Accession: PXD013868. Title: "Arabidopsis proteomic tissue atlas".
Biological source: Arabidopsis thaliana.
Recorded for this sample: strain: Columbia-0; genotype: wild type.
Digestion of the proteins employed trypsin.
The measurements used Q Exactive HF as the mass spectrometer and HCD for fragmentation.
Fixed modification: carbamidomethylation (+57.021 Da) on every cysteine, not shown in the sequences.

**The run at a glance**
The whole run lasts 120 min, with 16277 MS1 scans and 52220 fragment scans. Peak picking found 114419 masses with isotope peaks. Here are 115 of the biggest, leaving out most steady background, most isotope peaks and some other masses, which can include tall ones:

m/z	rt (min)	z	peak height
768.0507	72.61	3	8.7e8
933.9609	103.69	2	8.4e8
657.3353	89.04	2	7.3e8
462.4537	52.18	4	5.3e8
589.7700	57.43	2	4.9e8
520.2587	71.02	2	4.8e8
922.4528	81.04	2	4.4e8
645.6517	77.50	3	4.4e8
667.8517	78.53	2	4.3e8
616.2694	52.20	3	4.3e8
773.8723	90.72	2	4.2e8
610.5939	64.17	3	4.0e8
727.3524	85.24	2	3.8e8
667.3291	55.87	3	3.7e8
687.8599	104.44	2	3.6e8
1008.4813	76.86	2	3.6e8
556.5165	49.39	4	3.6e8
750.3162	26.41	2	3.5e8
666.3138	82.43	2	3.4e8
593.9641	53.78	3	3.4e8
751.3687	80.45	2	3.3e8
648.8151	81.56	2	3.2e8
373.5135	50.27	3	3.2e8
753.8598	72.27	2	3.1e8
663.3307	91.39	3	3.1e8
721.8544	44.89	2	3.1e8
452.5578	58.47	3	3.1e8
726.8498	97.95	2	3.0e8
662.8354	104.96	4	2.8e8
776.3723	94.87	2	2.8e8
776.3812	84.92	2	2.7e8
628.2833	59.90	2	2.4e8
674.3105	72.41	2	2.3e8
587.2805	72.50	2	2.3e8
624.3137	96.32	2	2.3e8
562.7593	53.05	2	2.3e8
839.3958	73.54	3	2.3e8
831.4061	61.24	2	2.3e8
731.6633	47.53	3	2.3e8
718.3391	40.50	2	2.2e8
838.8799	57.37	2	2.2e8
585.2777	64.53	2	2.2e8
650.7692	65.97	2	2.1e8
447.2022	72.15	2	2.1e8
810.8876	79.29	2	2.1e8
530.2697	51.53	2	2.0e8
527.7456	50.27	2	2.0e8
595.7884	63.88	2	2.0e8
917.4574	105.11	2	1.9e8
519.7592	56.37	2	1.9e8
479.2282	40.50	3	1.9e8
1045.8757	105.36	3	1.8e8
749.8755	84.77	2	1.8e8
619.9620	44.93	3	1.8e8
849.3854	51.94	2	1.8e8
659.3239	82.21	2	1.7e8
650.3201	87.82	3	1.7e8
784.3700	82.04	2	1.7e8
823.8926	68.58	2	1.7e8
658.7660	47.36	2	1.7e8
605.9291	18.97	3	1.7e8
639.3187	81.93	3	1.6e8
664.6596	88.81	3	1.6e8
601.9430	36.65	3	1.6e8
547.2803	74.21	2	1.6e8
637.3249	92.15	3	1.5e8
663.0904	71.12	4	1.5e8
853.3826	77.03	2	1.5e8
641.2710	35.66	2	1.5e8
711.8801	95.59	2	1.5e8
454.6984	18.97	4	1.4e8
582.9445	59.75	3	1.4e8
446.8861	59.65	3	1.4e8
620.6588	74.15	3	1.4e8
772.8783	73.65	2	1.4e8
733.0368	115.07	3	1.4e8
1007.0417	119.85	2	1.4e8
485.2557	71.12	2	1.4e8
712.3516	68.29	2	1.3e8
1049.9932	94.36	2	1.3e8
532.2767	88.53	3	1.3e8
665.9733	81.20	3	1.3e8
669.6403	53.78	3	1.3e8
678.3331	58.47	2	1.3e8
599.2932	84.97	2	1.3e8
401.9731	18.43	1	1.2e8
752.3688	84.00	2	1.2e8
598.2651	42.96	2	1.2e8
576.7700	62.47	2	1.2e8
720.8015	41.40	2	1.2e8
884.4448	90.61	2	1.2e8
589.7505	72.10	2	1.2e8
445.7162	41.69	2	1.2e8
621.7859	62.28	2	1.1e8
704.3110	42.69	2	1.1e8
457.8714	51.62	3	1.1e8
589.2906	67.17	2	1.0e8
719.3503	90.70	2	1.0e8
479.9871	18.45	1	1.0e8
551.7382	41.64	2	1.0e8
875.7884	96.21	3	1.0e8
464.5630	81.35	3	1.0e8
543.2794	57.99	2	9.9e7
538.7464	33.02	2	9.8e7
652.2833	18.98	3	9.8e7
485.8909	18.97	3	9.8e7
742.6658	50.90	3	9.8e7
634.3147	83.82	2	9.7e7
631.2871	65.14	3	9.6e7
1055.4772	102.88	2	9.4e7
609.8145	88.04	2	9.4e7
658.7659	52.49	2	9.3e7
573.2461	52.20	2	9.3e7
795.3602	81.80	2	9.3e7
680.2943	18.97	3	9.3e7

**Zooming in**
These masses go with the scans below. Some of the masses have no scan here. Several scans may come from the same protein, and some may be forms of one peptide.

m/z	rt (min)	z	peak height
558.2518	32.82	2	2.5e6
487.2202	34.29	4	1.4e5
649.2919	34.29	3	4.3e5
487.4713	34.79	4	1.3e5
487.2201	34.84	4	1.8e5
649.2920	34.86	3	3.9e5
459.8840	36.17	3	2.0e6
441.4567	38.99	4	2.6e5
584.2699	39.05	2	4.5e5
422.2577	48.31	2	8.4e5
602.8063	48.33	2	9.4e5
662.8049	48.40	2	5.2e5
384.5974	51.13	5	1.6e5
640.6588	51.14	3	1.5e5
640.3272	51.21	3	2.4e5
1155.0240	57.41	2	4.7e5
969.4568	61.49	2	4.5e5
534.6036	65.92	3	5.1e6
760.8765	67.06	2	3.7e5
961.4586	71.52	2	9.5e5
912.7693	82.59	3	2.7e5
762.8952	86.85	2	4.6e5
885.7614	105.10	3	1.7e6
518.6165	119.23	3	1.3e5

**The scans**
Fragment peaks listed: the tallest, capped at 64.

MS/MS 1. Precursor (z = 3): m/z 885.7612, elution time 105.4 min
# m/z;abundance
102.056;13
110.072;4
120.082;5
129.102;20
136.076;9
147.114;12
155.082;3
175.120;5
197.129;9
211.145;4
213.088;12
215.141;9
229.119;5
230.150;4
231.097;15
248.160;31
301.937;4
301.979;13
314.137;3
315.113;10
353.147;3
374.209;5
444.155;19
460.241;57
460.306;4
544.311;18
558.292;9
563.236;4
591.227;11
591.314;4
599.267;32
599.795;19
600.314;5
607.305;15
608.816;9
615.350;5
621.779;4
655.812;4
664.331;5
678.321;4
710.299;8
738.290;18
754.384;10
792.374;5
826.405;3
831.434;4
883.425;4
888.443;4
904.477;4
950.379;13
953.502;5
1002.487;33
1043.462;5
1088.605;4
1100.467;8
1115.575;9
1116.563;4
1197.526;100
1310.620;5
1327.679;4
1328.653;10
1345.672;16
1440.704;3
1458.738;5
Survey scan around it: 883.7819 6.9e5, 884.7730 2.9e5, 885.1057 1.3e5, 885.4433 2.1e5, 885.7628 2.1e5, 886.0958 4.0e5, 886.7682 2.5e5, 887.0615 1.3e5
ID: YPIGIASEGNITELPGCEFFPDTK
ID confidence: 0.98
Ions assigned: E immonium = 102.056; F immonium = 120.082; y1-H2O = 129.102; Y immonium = 136.076; y1 = 147.114; int(PG) = 155.082; int(IT-H2O) = 197.129; int(PI) = 211.145; int(PD) = 213.088; int(IT) = 215.141; y2-H2O = 230.150; int(TE) = 231.097; y2 = 248.160; int(PDT) = 314.137; int(PGC) = 315.113; b3 = 374.209; int(PGCE) = 444.155; y4 = 460.241; b5 = 544.311; int(PGCEF) = 591.227; y10(2+) = 599.267; y5 = 607.305; b6 = 615.350; y11(2+) = 655.812; int(PGCEFF) = 738.290; y6 = 754.384; b8 = 831.434; y7 = 883.425; b9 = 888.443; b10 = 1002.487; y8 = 1043.462; y9 = 1100.467; b11 = 1115.575; y10 = 1197.526; y11 = 1310.620; b13-H2O = 1327.679; b13-NH3 = 1328.653; b13 = 1345.672; b14 = 1458.738

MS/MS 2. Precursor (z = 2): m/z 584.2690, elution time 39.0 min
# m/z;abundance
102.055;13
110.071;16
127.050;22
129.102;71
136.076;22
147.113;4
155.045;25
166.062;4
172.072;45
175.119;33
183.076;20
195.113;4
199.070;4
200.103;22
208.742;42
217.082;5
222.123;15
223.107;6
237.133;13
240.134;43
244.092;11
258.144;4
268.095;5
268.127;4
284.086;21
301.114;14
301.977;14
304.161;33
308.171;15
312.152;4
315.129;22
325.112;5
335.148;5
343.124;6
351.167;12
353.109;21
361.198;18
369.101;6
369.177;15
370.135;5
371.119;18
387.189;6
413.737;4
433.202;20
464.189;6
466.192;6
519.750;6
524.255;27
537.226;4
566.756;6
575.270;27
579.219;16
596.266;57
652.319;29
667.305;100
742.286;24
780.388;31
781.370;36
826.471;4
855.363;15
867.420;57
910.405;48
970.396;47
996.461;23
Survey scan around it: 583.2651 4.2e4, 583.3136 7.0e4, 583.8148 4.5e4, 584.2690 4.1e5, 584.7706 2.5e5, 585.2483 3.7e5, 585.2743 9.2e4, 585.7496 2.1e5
ID: GNESLAYEER
ID confidence: 0.99
Ions assigned: E immonium = 102.055; Y immonium = 136.076; b2-NH3 = 155.045; b2 = 172.072; y1 = 175.119; int(ES-H2O) = 199.070; int(ES) = 217.082; int(NE) = 244.092; b3-NH3 = 284.086; b3 = 301.114; y2 = 304.161; b4-H2O = 370.135; b4-NH3 = 371.119; y3 = 433.202; y4 = 596.266; y5 = 667.305; y6 = 780.388; y7 = 867.420; y8 = 996.461
Likely interfering peptide: AQDLYDECR (2+, m/z 585.25): b2 = 200.103; b3 = 315.129; y2 = 335.148; y3 = 464.189; y4 = 579.219; y5 = 742.286; y6 = 855.363; y7 = 970.396

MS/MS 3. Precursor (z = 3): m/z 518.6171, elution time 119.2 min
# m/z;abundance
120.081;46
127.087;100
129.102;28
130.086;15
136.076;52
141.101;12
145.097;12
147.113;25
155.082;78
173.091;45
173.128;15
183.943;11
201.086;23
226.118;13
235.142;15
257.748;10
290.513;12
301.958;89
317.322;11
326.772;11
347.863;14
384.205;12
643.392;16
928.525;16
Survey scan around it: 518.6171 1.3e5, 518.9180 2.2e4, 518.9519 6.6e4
ID: GPAEATVDAVHFVLK
ID confidence: 0.90
Ions assigned: F immonium = 120.081; a2 = 127.087; y1-H2O = 129.102; y1-NH3 = 130.086; int(AT-CO) = 145.097; y1 = 147.113; b2 = 155.082; int(AT) = 173.091; int(AE) = 201.086; b3 = 226.118; int(VHF) = 384.205; y5 = 643.392; y8 = 928.525

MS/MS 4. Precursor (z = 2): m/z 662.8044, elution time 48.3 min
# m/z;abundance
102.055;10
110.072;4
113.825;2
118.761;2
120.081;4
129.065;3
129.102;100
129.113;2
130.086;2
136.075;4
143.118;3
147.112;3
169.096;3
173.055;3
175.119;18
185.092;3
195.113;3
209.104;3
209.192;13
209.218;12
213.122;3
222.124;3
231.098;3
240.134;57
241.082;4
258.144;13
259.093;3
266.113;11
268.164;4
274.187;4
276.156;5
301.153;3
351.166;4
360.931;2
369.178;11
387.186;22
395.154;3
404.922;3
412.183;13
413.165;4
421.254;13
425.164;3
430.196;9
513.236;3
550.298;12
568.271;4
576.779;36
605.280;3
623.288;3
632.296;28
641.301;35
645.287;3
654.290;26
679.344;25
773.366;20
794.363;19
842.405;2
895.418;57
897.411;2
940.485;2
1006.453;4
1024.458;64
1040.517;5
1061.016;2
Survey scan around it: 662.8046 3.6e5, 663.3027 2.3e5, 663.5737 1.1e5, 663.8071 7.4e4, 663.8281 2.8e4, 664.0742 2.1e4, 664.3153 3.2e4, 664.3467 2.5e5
ID: [Carbamyl]-EKETDEEFVR
ID confidence: 0.85
Ions assigned: E immonium = 102.055; F immonium = 120.081; R immonium = 129.113; b1 = 173.055; y1 = 175.119; int(ET) = 231.098; int(KE-H2O) = 240.134; int(EE-H2O) = 241.082; int(KE) = 258.144; int(EE) = 259.093; y2 = 274.187; b2 = 301.153; b3-H2O = 412.183; b3-NH3 = 413.165; y3 = 421.254; b3 = 430.196; b4-H2O = 513.236; y4 = 550.298; y9-NH3(2+) = 568.271; y9(2+) = 576.779; prec-NH3(2+) = 654.290; y5 = 679.344; y6 = 794.363; y7 = 895.418; y8-H2O = 1006.453; y8 = 1024.458

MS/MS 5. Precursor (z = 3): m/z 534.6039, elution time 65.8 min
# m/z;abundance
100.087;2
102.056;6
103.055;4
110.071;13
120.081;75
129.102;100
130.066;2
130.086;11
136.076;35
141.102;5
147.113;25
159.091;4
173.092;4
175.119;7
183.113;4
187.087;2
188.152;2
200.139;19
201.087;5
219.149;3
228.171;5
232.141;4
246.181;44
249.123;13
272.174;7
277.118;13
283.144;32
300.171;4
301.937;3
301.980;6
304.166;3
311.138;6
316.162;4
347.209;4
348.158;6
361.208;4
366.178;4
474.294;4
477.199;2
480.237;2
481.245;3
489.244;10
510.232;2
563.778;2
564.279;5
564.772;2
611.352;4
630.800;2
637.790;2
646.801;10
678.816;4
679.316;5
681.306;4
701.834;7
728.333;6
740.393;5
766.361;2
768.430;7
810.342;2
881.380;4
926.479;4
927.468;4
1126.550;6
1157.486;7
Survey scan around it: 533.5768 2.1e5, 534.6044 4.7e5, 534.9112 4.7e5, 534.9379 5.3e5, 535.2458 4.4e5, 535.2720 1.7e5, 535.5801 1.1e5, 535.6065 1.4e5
ID: AKFEAEWEHIDVK
ID confidence: 0.99
Ions assigned: E immonium = 102.056; H immonium = 110.071; F immonium = 120.081; y1-H2O = 129.102; y1-NH3 = 130.086; y1 = 147.113; W immonium = 159.091; b2-NH3 = 183.113; b2 = 200.139; y2-H2O = 228.171; y2 = 246.181; b3 = 347.209; int(FEA) = 348.158; y3 = 361.208; int(HID) = 366.178; y4 = 474.294; int(FEAE) = 477.199; y9(2+) = 563.778; y5 = 611.352; b11(2+) = 678.816; b11(2+) isotope = 679.316; y11(2+) = 701.834; y6 = 740.393; y7 = 926.479; y9 = 1126.550

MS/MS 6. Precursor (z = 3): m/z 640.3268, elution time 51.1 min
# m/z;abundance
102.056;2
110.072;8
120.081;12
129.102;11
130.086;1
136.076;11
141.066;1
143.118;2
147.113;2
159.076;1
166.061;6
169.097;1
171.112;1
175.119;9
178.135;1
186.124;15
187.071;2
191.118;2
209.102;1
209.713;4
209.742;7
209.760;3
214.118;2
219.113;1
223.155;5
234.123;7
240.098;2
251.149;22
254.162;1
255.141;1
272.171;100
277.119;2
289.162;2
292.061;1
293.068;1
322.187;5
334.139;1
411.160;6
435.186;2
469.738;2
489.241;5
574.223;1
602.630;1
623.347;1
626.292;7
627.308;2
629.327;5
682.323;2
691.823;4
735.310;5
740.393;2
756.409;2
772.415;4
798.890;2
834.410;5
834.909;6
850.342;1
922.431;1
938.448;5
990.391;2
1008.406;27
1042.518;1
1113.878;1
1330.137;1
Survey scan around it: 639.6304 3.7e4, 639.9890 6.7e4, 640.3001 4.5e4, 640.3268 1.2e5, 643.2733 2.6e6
ID: LHATIYEVDHLHAEGGR picked at isotope +1
ID confidence: 0.99
Ions assigned: E immonium = 102.056; H immonium = 110.072; Y immonium = 136.076; y1 = 175.119; a2 = 223.155; b2 = 251.149; y3 = 289.162; b3 = 322.187; y5 = 489.241; y12(2+) = 691.823; y14(2+) = 798.890; y15(2+) = 834.410; b15-H2O(2+) = 834.909; b9 = 1042.518

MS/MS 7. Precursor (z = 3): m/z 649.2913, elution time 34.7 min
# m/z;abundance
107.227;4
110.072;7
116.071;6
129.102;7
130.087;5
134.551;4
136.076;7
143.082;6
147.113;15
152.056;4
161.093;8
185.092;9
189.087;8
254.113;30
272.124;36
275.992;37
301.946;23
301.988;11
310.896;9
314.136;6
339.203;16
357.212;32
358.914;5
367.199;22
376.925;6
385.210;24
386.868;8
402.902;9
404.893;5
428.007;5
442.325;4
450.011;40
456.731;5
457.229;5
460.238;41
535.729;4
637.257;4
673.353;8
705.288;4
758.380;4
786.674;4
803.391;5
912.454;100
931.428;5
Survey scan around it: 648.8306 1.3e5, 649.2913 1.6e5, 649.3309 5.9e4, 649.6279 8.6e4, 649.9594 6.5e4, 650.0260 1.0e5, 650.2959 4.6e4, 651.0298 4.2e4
ID: STLM[Oxidation]HHYEEEGGVPSEK
ID confidence: 0.90
Ions assigned: H immonium = 110.072; y1-H2O = 129.102; y1-NH3 = 130.087; Y immonium = 136.076; y1 = 147.113; a2 = 161.093; b2 = 189.087; b4-CH4SO = 385.210; y4 = 460.238; b10(2+) = 637.257; y7 = 673.353; y9 = 931.428

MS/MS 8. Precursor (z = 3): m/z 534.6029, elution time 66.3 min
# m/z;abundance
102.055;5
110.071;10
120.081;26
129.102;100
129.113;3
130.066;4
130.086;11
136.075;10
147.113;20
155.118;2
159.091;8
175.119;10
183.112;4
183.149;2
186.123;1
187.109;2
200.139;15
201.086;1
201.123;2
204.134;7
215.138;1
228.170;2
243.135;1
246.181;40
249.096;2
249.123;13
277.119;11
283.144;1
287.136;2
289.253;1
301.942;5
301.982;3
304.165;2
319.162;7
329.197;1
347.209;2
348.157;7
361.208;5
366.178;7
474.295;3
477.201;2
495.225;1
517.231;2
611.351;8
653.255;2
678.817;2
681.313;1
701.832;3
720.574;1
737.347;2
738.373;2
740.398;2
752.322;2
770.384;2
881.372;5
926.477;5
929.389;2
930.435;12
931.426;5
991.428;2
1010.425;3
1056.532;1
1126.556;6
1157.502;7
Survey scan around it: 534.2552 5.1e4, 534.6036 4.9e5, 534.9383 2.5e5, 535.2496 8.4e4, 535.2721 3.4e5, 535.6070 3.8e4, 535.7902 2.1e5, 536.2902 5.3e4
The same precursor as scan 5. Shared peaks include that scan's y2, y3, y4, y5, y6, y7, y9 and y11(2+).
ID: AKFEAEWEHIDVK
ID confidence: 0.99
Ions assigned: E immonium = 102.055; H immonium = 110.071; F immonium = 120.081; y1-H2O = 129.102; y1-NH3 = 130.086; y1 = 147.113; W immonium = 159.091; b2-NH3 = 183.112; b2 = 200.139; y2-H2O = 228.170; y2 = 246.181; b3-H2O = 329.197; b3 = 347.209; int(FEA) = 348.157; y3 = 361.208; int(HID) = 366.178; y4 = 474.295; int(FEAE) = 477.201; y5 = 611.351; b11(2+) = 678.817; y11(2+) = 701.832; y6 = 740.398; y7 = 926.477; y9 = 1126.556

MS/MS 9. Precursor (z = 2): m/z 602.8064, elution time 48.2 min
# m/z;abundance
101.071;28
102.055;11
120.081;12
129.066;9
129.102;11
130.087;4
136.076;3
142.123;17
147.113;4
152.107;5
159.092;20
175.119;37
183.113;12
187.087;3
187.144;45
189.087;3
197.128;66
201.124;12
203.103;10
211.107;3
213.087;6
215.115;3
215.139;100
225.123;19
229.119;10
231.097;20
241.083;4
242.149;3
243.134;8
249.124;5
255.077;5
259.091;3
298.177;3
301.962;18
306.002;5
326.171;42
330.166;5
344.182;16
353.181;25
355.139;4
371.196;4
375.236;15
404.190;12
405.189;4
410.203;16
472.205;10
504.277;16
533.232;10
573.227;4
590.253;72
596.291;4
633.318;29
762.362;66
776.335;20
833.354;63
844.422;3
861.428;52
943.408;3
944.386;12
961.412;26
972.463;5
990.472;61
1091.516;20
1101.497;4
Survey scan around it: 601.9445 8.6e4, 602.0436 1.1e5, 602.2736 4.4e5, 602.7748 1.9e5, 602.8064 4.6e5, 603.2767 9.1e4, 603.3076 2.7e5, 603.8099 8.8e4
ID: LTEVEEESIR
ID confidence: 0.99
Ions assigned: E immonium = 102.055; y1 = 175.119; int(SI-H2O) = 183.113; a2 = 187.144; b2-H2O = 197.128; int(SI) = 201.124; int(TE-CO) = 203.103; int(EV-H2O) = 211.107; int(TE-H2O) = 213.087; b2 = 215.139; int(EV) = 229.119; int(TE) = 231.097; int(EE-H2O) = 241.083; int(EE) = 259.091; b3-H2O = 326.171; int(TEV) = 330.166; b3 = 344.182; y3 = 375.236; y4 = 504.277; y5 = 633.318; y6 = 762.362; y7 = 861.428; y8-H2O = 972.463; y8 = 990.472; y9 = 1091.516
Likely interfering peptide: EIQGWGENDR (2+, m/z 602.27): b2 = 243.134; y3 = 404.190; y4 = 533.232; y5 = 590.253; y6 = 776.335; y7 = 833.354; y8 = 961.412

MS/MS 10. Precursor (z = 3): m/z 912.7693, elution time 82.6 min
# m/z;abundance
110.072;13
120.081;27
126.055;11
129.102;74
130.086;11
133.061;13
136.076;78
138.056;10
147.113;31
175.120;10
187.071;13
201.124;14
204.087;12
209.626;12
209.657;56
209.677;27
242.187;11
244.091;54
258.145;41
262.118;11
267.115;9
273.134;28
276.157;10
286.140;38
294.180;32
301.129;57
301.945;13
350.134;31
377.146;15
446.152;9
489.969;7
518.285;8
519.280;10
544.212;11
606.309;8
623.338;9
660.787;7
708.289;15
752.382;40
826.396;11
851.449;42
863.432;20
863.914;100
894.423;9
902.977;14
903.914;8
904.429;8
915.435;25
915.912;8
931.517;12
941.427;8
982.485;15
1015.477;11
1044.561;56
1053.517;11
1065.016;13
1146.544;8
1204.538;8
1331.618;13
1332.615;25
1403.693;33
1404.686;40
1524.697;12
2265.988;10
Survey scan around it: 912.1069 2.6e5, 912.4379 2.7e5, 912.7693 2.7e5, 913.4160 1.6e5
ID: unassigned

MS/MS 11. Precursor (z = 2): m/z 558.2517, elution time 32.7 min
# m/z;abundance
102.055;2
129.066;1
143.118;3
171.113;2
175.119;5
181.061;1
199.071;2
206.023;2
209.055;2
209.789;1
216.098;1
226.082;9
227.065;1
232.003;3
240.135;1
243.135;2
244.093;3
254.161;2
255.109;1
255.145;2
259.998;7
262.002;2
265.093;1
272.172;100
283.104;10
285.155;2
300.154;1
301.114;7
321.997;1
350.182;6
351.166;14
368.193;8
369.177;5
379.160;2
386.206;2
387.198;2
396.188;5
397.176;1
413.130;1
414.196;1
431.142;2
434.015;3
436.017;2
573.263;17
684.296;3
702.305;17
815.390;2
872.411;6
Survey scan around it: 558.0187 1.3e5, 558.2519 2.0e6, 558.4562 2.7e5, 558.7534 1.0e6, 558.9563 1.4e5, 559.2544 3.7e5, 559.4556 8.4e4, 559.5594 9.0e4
ID: ENGLEGEDPR
ID confidence: 0.99
Ions assigned: a1 = 102.055; int(GL-CO) = 143.118; int(GL) = 171.113; y1 = 175.119; a2 = 216.098; b2-H2O = 226.082; b2-NH3 = 227.065; int(LE) = 243.135; b2 = 244.093; y2-H2O = 254.161; y2-NH3 = 255.145; y2 = 272.172; b3-H2O = 283.104; int(NGL) = 285.155; int(GLE) = 300.154; b3 = 301.114; a4 = 386.206; y3 = 387.198; b4-H2O = 396.188; b4-NH3 = 397.176; b4 = 414.196; int(EGED) = 431.142; y5 = 573.263; y6-H2O = 684.296; y6 = 702.305; y7 = 815.390; y8 = 872.411

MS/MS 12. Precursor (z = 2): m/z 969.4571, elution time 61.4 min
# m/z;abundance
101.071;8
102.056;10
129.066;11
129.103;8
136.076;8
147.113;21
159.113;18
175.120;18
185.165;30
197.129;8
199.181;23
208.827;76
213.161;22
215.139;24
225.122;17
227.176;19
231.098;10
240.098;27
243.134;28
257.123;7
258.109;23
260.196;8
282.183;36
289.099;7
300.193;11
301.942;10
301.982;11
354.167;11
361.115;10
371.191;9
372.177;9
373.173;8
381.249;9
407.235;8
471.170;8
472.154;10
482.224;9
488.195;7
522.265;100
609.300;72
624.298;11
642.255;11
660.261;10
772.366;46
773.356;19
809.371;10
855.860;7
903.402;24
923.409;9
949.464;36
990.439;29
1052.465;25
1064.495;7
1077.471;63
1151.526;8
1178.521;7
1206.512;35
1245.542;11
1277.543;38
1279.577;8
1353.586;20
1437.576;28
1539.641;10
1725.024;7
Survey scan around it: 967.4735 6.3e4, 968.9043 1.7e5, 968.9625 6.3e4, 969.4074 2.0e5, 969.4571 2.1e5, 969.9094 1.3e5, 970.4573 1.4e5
ID: LVSVGEDSVENSDAEM[Oxidation]LK
ID confidence: 0.99
Ions assigned: E immonium = 102.056; y1-H2O = 129.103; y1 = 147.113; a2 = 185.165; b2 = 213.161; y2 = 260.196; b3-H2O = 282.183; b3 = 300.193; b4-H2O = 381.249; y3 = 407.235; y7 = 809.371; y8 = 923.409; y9 = 1052.465; y10 = 1151.526; y12 = 1353.586; y14 = 1539.641
Likely interfering peptide: ELEQCAESSMYSPSYR (2+, m/z 968.91): y1 = 175.120; b2 = 243.134; b3 = 372.177; y4 = 522.265; y5 = 609.300; y6 = 772.366; y7 = 903.402; y8 = 990.439; y9 = 1077.471; y10 = 1206.512; y11 = 1277.543; y12 = 1437.576

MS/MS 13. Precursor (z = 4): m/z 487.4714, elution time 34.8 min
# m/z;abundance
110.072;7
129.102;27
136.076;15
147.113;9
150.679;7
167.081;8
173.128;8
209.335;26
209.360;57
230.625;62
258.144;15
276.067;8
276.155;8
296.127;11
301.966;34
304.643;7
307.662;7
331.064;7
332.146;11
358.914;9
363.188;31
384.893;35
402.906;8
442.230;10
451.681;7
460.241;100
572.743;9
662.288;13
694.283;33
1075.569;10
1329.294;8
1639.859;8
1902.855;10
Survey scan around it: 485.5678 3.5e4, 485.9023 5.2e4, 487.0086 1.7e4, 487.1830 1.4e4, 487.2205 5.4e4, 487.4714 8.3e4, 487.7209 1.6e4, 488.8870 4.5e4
ID: STLM[Oxidation]HHYEEEGGVPSEK picked at isotope +1
ID confidence: 0.90
Ions assigned: H immonium = 110.072; y1-H2O = 129.102; Y immonium = 136.076; y1 = 147.113; y4(2+) = 230.625; y2-H2O = 258.144; y2 = 276.155; y3 = 363.188; y4-H2O = 442.230; y4 = 460.241; b9(2+) = 572.743; b12(2+) = 694.283

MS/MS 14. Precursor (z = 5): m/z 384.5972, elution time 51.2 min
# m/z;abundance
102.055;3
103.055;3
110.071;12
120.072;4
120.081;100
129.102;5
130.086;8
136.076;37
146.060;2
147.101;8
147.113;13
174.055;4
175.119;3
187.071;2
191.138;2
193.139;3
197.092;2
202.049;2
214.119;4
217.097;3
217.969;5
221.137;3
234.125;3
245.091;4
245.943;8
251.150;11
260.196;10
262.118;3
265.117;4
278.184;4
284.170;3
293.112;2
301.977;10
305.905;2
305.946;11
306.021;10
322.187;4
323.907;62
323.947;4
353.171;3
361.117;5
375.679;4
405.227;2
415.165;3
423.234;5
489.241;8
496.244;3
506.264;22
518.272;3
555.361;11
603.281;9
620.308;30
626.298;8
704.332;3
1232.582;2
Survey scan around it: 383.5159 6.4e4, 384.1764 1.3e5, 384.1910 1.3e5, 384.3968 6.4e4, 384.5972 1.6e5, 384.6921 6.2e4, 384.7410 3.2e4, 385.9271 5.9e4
ID: LHATIYEVDHLHAEGGR picked at isotope +1
ID confidence: 0.90
Ions assigned: E immonium = 102.055; H immonium = 110.071; Y immonium = 136.076; y1 = 175.119; b2 = 251.150; b3 = 322.187; b4-H2O = 405.227; b4 = 423.234; y5 = 489.241; y9(2+) = 496.244; y6 = 626.298

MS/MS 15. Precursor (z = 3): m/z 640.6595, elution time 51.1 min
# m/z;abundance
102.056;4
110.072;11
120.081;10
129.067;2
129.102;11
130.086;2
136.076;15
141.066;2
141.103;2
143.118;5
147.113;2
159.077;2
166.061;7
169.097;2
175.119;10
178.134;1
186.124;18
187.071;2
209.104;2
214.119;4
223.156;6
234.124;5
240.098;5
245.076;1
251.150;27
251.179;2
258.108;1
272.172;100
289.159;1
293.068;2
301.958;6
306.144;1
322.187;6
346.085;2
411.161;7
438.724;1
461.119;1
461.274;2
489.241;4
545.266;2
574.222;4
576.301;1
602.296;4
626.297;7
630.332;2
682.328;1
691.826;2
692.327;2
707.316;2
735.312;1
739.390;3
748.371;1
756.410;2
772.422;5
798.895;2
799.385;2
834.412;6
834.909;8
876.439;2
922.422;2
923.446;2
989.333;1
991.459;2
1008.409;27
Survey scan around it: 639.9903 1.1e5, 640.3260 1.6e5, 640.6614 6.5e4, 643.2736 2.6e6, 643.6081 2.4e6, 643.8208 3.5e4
ID: LHATIYEVDHLHAEGGR picked at isotope +2
ID confidence: 0.99
Ions assigned: E immonium = 102.056; H immonium = 110.072; Y immonium = 136.076; y1 = 175.119; a2 = 223.156; int(AEG-H2O) = 240.098; b2 = 251.150; int(AEG) = 258.108; y3 = 289.159; b3 = 322.187; y8(2+) = 438.724; y5 = 489.241; y16(3+) = 602.296; y6 = 626.297; y12(2+) = 691.826; y12(2+) isotope = 692.327; y7 = 739.390; y13(2+) = 748.371; y14(2+) = 798.895; y15(2+) = 834.412; b15-H2O(2+) = 834.909; y8 = 876.439; y9 = 991.459

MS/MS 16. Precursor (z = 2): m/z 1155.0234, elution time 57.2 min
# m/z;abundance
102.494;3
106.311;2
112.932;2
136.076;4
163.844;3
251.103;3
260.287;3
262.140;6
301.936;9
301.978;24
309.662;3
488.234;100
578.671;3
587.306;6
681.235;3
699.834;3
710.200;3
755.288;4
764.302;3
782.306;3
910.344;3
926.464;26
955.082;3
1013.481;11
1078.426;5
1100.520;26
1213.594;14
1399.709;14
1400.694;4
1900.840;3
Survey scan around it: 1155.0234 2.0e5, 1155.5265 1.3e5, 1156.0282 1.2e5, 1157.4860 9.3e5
ID: YSDEADTQSVISSPQNVPEDK
ID confidence: 0.99
Ions assigned: Y immonium = 136.076; b2 = 251.103; y2 = 262.140; y4 = 488.234; y5 = 587.306; b6 = 681.235; b8 = 910.344; y8 = 926.464; y9 = 1013.481; b10-H2O = 1078.426; y10 = 1100.520; y11 = 1213.594; y13 = 1399.709; b18-H2O = 1900.840

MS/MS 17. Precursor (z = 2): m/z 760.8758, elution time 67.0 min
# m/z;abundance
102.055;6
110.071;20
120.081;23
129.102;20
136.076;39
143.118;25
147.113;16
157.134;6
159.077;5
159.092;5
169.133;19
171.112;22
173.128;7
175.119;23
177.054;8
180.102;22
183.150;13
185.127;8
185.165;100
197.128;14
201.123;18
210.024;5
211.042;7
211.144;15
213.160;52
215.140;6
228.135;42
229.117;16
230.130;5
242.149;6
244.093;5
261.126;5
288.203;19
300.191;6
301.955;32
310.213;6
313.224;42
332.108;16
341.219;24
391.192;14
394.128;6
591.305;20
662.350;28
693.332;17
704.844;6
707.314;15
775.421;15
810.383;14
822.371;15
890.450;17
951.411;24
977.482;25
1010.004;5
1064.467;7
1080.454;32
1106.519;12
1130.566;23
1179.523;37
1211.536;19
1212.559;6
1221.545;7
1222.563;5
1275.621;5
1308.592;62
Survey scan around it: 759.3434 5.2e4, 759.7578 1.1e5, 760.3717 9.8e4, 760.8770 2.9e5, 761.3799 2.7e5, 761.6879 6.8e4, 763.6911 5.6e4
ID: LVSDESDLASLSER
ID confidence: 0.99
Ions assigned: E immonium = 102.055; y1 = 175.119; a2 = 185.165; b2 = 213.160; b3 = 300.191; int(SDE) = 332.108; y3 = 391.192; y5 = 591.305; y6 = 662.350; y7 = 775.421; y8 = 890.450; y9 = 977.482; y10 = 1106.519; b11 = 1130.566; y11 = 1221.545; y12 = 1308.592
Likely interfering peptide: VAGIVEEEGNEFAR (2+, m/z 760.37): b2 = 171.112; b3 = 228.135; b4 = 341.219; y6 = 693.332; y7 = 822.371; y8 = 951.411; y9 = 1080.454; y10 = 1179.523

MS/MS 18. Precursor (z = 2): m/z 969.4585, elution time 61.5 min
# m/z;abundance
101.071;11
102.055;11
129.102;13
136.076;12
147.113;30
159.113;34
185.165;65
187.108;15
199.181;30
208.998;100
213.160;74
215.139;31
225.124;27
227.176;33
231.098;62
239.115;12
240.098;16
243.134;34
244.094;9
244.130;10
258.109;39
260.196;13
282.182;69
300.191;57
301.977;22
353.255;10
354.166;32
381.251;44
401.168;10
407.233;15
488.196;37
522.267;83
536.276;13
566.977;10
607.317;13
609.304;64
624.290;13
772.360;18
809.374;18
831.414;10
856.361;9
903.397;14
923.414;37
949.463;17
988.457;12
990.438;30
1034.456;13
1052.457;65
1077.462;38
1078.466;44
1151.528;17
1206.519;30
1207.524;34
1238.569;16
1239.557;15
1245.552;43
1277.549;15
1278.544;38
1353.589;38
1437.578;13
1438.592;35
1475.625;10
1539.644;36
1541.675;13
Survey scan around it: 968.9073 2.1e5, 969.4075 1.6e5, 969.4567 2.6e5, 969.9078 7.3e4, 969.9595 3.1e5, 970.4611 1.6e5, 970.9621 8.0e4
Same precursor as scan 12 and at about the same time. The peaks in common include that scan's y2, y3, y7, y8, y9, y10, y12 and y14.
ID: LVSVGEDSVENSDAEM[Oxidation]LK
ID confidence: 0.99
Ions assigned: E immonium = 102.055; y1-H2O = 129.102; y1 = 147.113; a2 = 185.165; b2 = 213.160; int(SVG) = 244.130; y2 = 260.196; b3-H2O = 282.182; b3 = 300.191; b4-H2O = 381.251; int(VGED) = 401.168; y3 = 407.233; y4 = 536.276; y5 = 607.317; y7 = 809.374; y8 = 923.414; y9-CH4SO = 988.457; y9-H2O = 1034.456; y9 = 1052.457; y10 = 1151.528; y11 = 1238.569; y12 = 1353.589; y14 = 1539.644
Likely interfering peptide: ELEQCAESSMYSPSYR (2+, m/z 968.91): b2 = 243.134; y4 = 522.267; y5 = 609.304; y6 = 772.360; y8 = 990.438; y9 = 1077.462; y10 = 1206.519; y11 = 1277.549; y12 = 1437.578

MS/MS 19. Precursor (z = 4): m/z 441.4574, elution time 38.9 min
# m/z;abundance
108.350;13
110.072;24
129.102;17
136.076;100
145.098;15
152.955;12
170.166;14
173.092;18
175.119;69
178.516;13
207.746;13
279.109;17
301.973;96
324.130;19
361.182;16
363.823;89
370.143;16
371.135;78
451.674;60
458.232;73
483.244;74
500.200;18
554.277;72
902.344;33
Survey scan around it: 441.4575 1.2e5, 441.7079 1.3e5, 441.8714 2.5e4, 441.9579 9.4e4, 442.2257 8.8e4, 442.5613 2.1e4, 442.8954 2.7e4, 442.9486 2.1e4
ID: HGEHDYYPPLANGHR
ID confidence: 0.99
Ions assigned: H immonium = 110.072; Y immonium = 136.076; y1 = 175.119; b3 = 324.130; b6(2+) = 370.143; b7(2+) = 451.674; y4 = 483.244; b8(2+) = 500.200; y5 = 554.277; b7 = 902.344

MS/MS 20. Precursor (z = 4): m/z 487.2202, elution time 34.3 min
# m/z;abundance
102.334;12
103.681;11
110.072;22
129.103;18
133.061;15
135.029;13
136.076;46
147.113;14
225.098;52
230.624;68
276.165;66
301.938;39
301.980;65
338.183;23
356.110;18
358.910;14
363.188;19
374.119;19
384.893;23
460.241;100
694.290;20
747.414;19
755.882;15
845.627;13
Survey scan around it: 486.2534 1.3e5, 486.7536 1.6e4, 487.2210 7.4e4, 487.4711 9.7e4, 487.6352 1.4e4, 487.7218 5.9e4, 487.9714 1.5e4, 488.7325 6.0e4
ID: STLM[Oxidation]HHYEEEGGVPSEK
ID confidence: 0.90
Ions assigned: H immonium = 110.072; y1-H2O = 129.103; Y immonium = 136.076; y1 = 147.113; y4(2+) = 230.624; y3 = 363.188; y4 = 460.241; b12(2+) = 694.290

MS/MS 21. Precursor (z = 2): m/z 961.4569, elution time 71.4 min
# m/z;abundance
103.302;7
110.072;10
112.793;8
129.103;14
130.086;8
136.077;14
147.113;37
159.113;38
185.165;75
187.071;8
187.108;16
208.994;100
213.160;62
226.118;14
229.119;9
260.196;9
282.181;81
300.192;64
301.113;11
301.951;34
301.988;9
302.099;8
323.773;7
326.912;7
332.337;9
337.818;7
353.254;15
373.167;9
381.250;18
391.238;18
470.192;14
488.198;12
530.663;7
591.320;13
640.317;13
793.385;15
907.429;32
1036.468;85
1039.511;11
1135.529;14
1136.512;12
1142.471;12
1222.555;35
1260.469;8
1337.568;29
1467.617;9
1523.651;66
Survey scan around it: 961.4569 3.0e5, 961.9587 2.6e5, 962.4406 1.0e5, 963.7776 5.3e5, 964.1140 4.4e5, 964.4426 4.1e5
Against scan 12, the neutral mass is about 16.00 Da lighter. The peaks in common include scan 12's b2, b3, y1 and y2. Moved by the same mass: scan 12's y3 to 391.238, y7 to 793.385, y8 to 907.429, y9 to 1036.468, y10 to 1135.529.
ID: LVSVGEDSVENSDAEMLK
ID confidence: 0.99
Ions assigned: y1-H2O = 129.103; y1-NH3 = 130.086; y1 = 147.113; int(VS-CO) = 159.113; a2 = 185.165; int(GE) = 187.071; int(VS) = 187.108; b2 = 213.160; int(VE) = 229.119; y2 = 260.196; b3-H2O = 282.181; b3 = 300.192; int(GED) = 302.099; b4-H2O = 381.250; y3 = 391.238; y5 = 591.320; y7 = 793.385; y8 = 907.429; y9 = 1036.468; y10 = 1135.529; y11 = 1222.555; y12 = 1337.568; y14 = 1523.651

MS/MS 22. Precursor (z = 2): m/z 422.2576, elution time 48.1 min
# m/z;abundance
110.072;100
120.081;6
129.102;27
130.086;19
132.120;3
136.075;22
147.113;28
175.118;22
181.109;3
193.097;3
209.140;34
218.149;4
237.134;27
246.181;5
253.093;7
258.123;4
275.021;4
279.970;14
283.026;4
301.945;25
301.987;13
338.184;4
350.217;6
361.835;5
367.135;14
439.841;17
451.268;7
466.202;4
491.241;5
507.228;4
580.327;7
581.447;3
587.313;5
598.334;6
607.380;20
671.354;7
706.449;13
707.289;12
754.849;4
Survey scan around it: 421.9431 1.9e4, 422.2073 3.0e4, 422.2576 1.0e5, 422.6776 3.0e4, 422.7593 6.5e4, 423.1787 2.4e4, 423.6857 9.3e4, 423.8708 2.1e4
ID: HVIFTVK
ID confidence: 0.98
Ions assigned: H immonium = 110.072; F immonium = 120.081; y1-H2O = 129.102; y1-NH3 = 130.086; y1 = 147.113; a2 = 209.140; b2 = 237.134; y2 = 246.181; b3 = 350.217; b5-H2O = 580.327; b5 = 598.334; y5 = 607.380; y6 = 706.449

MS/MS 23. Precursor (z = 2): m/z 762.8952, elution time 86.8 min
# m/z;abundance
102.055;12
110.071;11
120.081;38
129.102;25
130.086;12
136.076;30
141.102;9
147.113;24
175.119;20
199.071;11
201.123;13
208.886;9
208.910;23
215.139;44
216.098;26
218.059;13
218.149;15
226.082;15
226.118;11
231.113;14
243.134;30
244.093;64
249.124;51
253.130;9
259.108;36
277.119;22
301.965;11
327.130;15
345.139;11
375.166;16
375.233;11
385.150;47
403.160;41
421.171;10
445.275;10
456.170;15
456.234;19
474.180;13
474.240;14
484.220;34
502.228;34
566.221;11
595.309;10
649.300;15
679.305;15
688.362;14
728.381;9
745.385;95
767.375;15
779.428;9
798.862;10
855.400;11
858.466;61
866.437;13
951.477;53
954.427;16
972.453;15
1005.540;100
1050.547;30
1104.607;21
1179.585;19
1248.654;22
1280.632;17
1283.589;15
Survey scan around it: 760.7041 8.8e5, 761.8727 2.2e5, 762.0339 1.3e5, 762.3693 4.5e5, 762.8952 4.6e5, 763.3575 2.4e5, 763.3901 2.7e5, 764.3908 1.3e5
ID: EFGSVFLGNENLAK
ID confidence: 0.90
Ions assigned: a1 = 102.055; F immonium = 120.081; y1-H2O = 129.102; y1-NH3 = 130.086; y1 = 147.113; y2-NH3 = 201.123; y2 = 218.149; a2 = 249.124; b2-H2O = 259.108; b2 = 277.119; b4-H2O = 403.160; b4 = 421.171; y4 = 445.275; b5-H2O = 502.228; b6-H2O = 649.300; y6 = 688.362; y7 = 745.385; y8 = 858.466; y9 = 1005.540; y10 = 1104.607; y12 = 1248.654
Likely interfering peptide: NETEVGDALTEAFK (2+, m/z 762.37): b2 = 244.093; b3 = 345.139; b4 = 474.180; y5 = 595.309; y7 = 779.428; y9 = 951.477; y10 = 1050.547; y11 = 1179.585; y12 = 1280.632

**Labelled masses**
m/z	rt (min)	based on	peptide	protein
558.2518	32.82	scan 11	ENGLEGEDPR	PLDALPHA2
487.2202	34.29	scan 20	STLM[Oxidation]HHYEEEGGVPSEK	CRWN4
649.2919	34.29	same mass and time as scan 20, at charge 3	STLM[Oxidation]HHYEEEGGVPSEK	CRWN4
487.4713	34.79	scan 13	STLM[Oxidation]HHYEEEGGVPSEK picked at isotope +1	CRWN4
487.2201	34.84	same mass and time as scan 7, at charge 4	STLM[Oxidation]HHYEEEGGVPSEK	CRWN4
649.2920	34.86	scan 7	STLM[Oxidation]HHYEEEGGVPSEK	CRWN4
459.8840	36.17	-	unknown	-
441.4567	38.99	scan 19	HGEHDYYPPLANGHR	MURE
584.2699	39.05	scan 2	GNESLAYEER	CHX19
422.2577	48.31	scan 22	HVIFTVK	PLDALPHA2
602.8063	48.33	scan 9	LTEVEEESIR	CLPF
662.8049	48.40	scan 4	[Carbamyl]-EKETDEEFVR	CHX19
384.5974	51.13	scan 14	LHATIYEVDHLHAEGGR picked at isotope +1	PLDALPHA2
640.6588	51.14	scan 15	LHATIYEVDHLHAEGGR picked at isotope +2	PLDALPHA2
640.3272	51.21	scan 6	LHATIYEVDHLHAEGGR picked at isotope +1	PLDALPHA2
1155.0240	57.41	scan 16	YSDEADTQSVISSPQNVPEDK	CRWN4
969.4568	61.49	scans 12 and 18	LVSVGEDSVENSDAEM[Oxidation]LK	PNG1
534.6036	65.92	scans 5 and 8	AKFEAEWEHIDVK	CRWN4
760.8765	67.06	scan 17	LVSDESDLASLSER	PNG1
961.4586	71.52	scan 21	LVSVGEDSVENSDAEMLK	PNG1
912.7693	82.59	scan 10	unknown	-
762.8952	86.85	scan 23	EFGSVFLGNENLAK	TSN1
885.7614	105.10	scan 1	YPIGIASEGNITELPGCEFFPDTK	PLDALPHA2
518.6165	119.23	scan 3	GPAEATVDAVHFVLK	DRP1C

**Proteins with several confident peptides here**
- Scans 1, 6, 11, 14, 15 and 22: 4 peptides of Phospholipase D alpha 2 (PLDALPHA2, Q9SSQ9). These scans cover residues 10-26, 90-96, 607-616 and 770-793 of its 810 residues.
- Scans 2 and 4: 2 peptides of Cation/H(+) antiporter 19 (CHX19, Q9LUN4). These scans cover residues 681-690 and 698-707 of its 800 residues.
- Scans 5, 7, 8, 13, 16 and 20: 3 peptides of Protein CROWDED NUCLEI 4 (CRWN4, Q9FLH0). These scans cover residues 529-541, 834-850 and 906-926 of its 1010 residues.
- Scans 12, 17, 18 and 21: 2 peptides of Peptide-N(4)-(N-acetyl-beta-glucosaminyl)asparagine amidase (PNG1, Q9FGY9). These scans cover residues 53-66 and 69-86 of its 721 residues.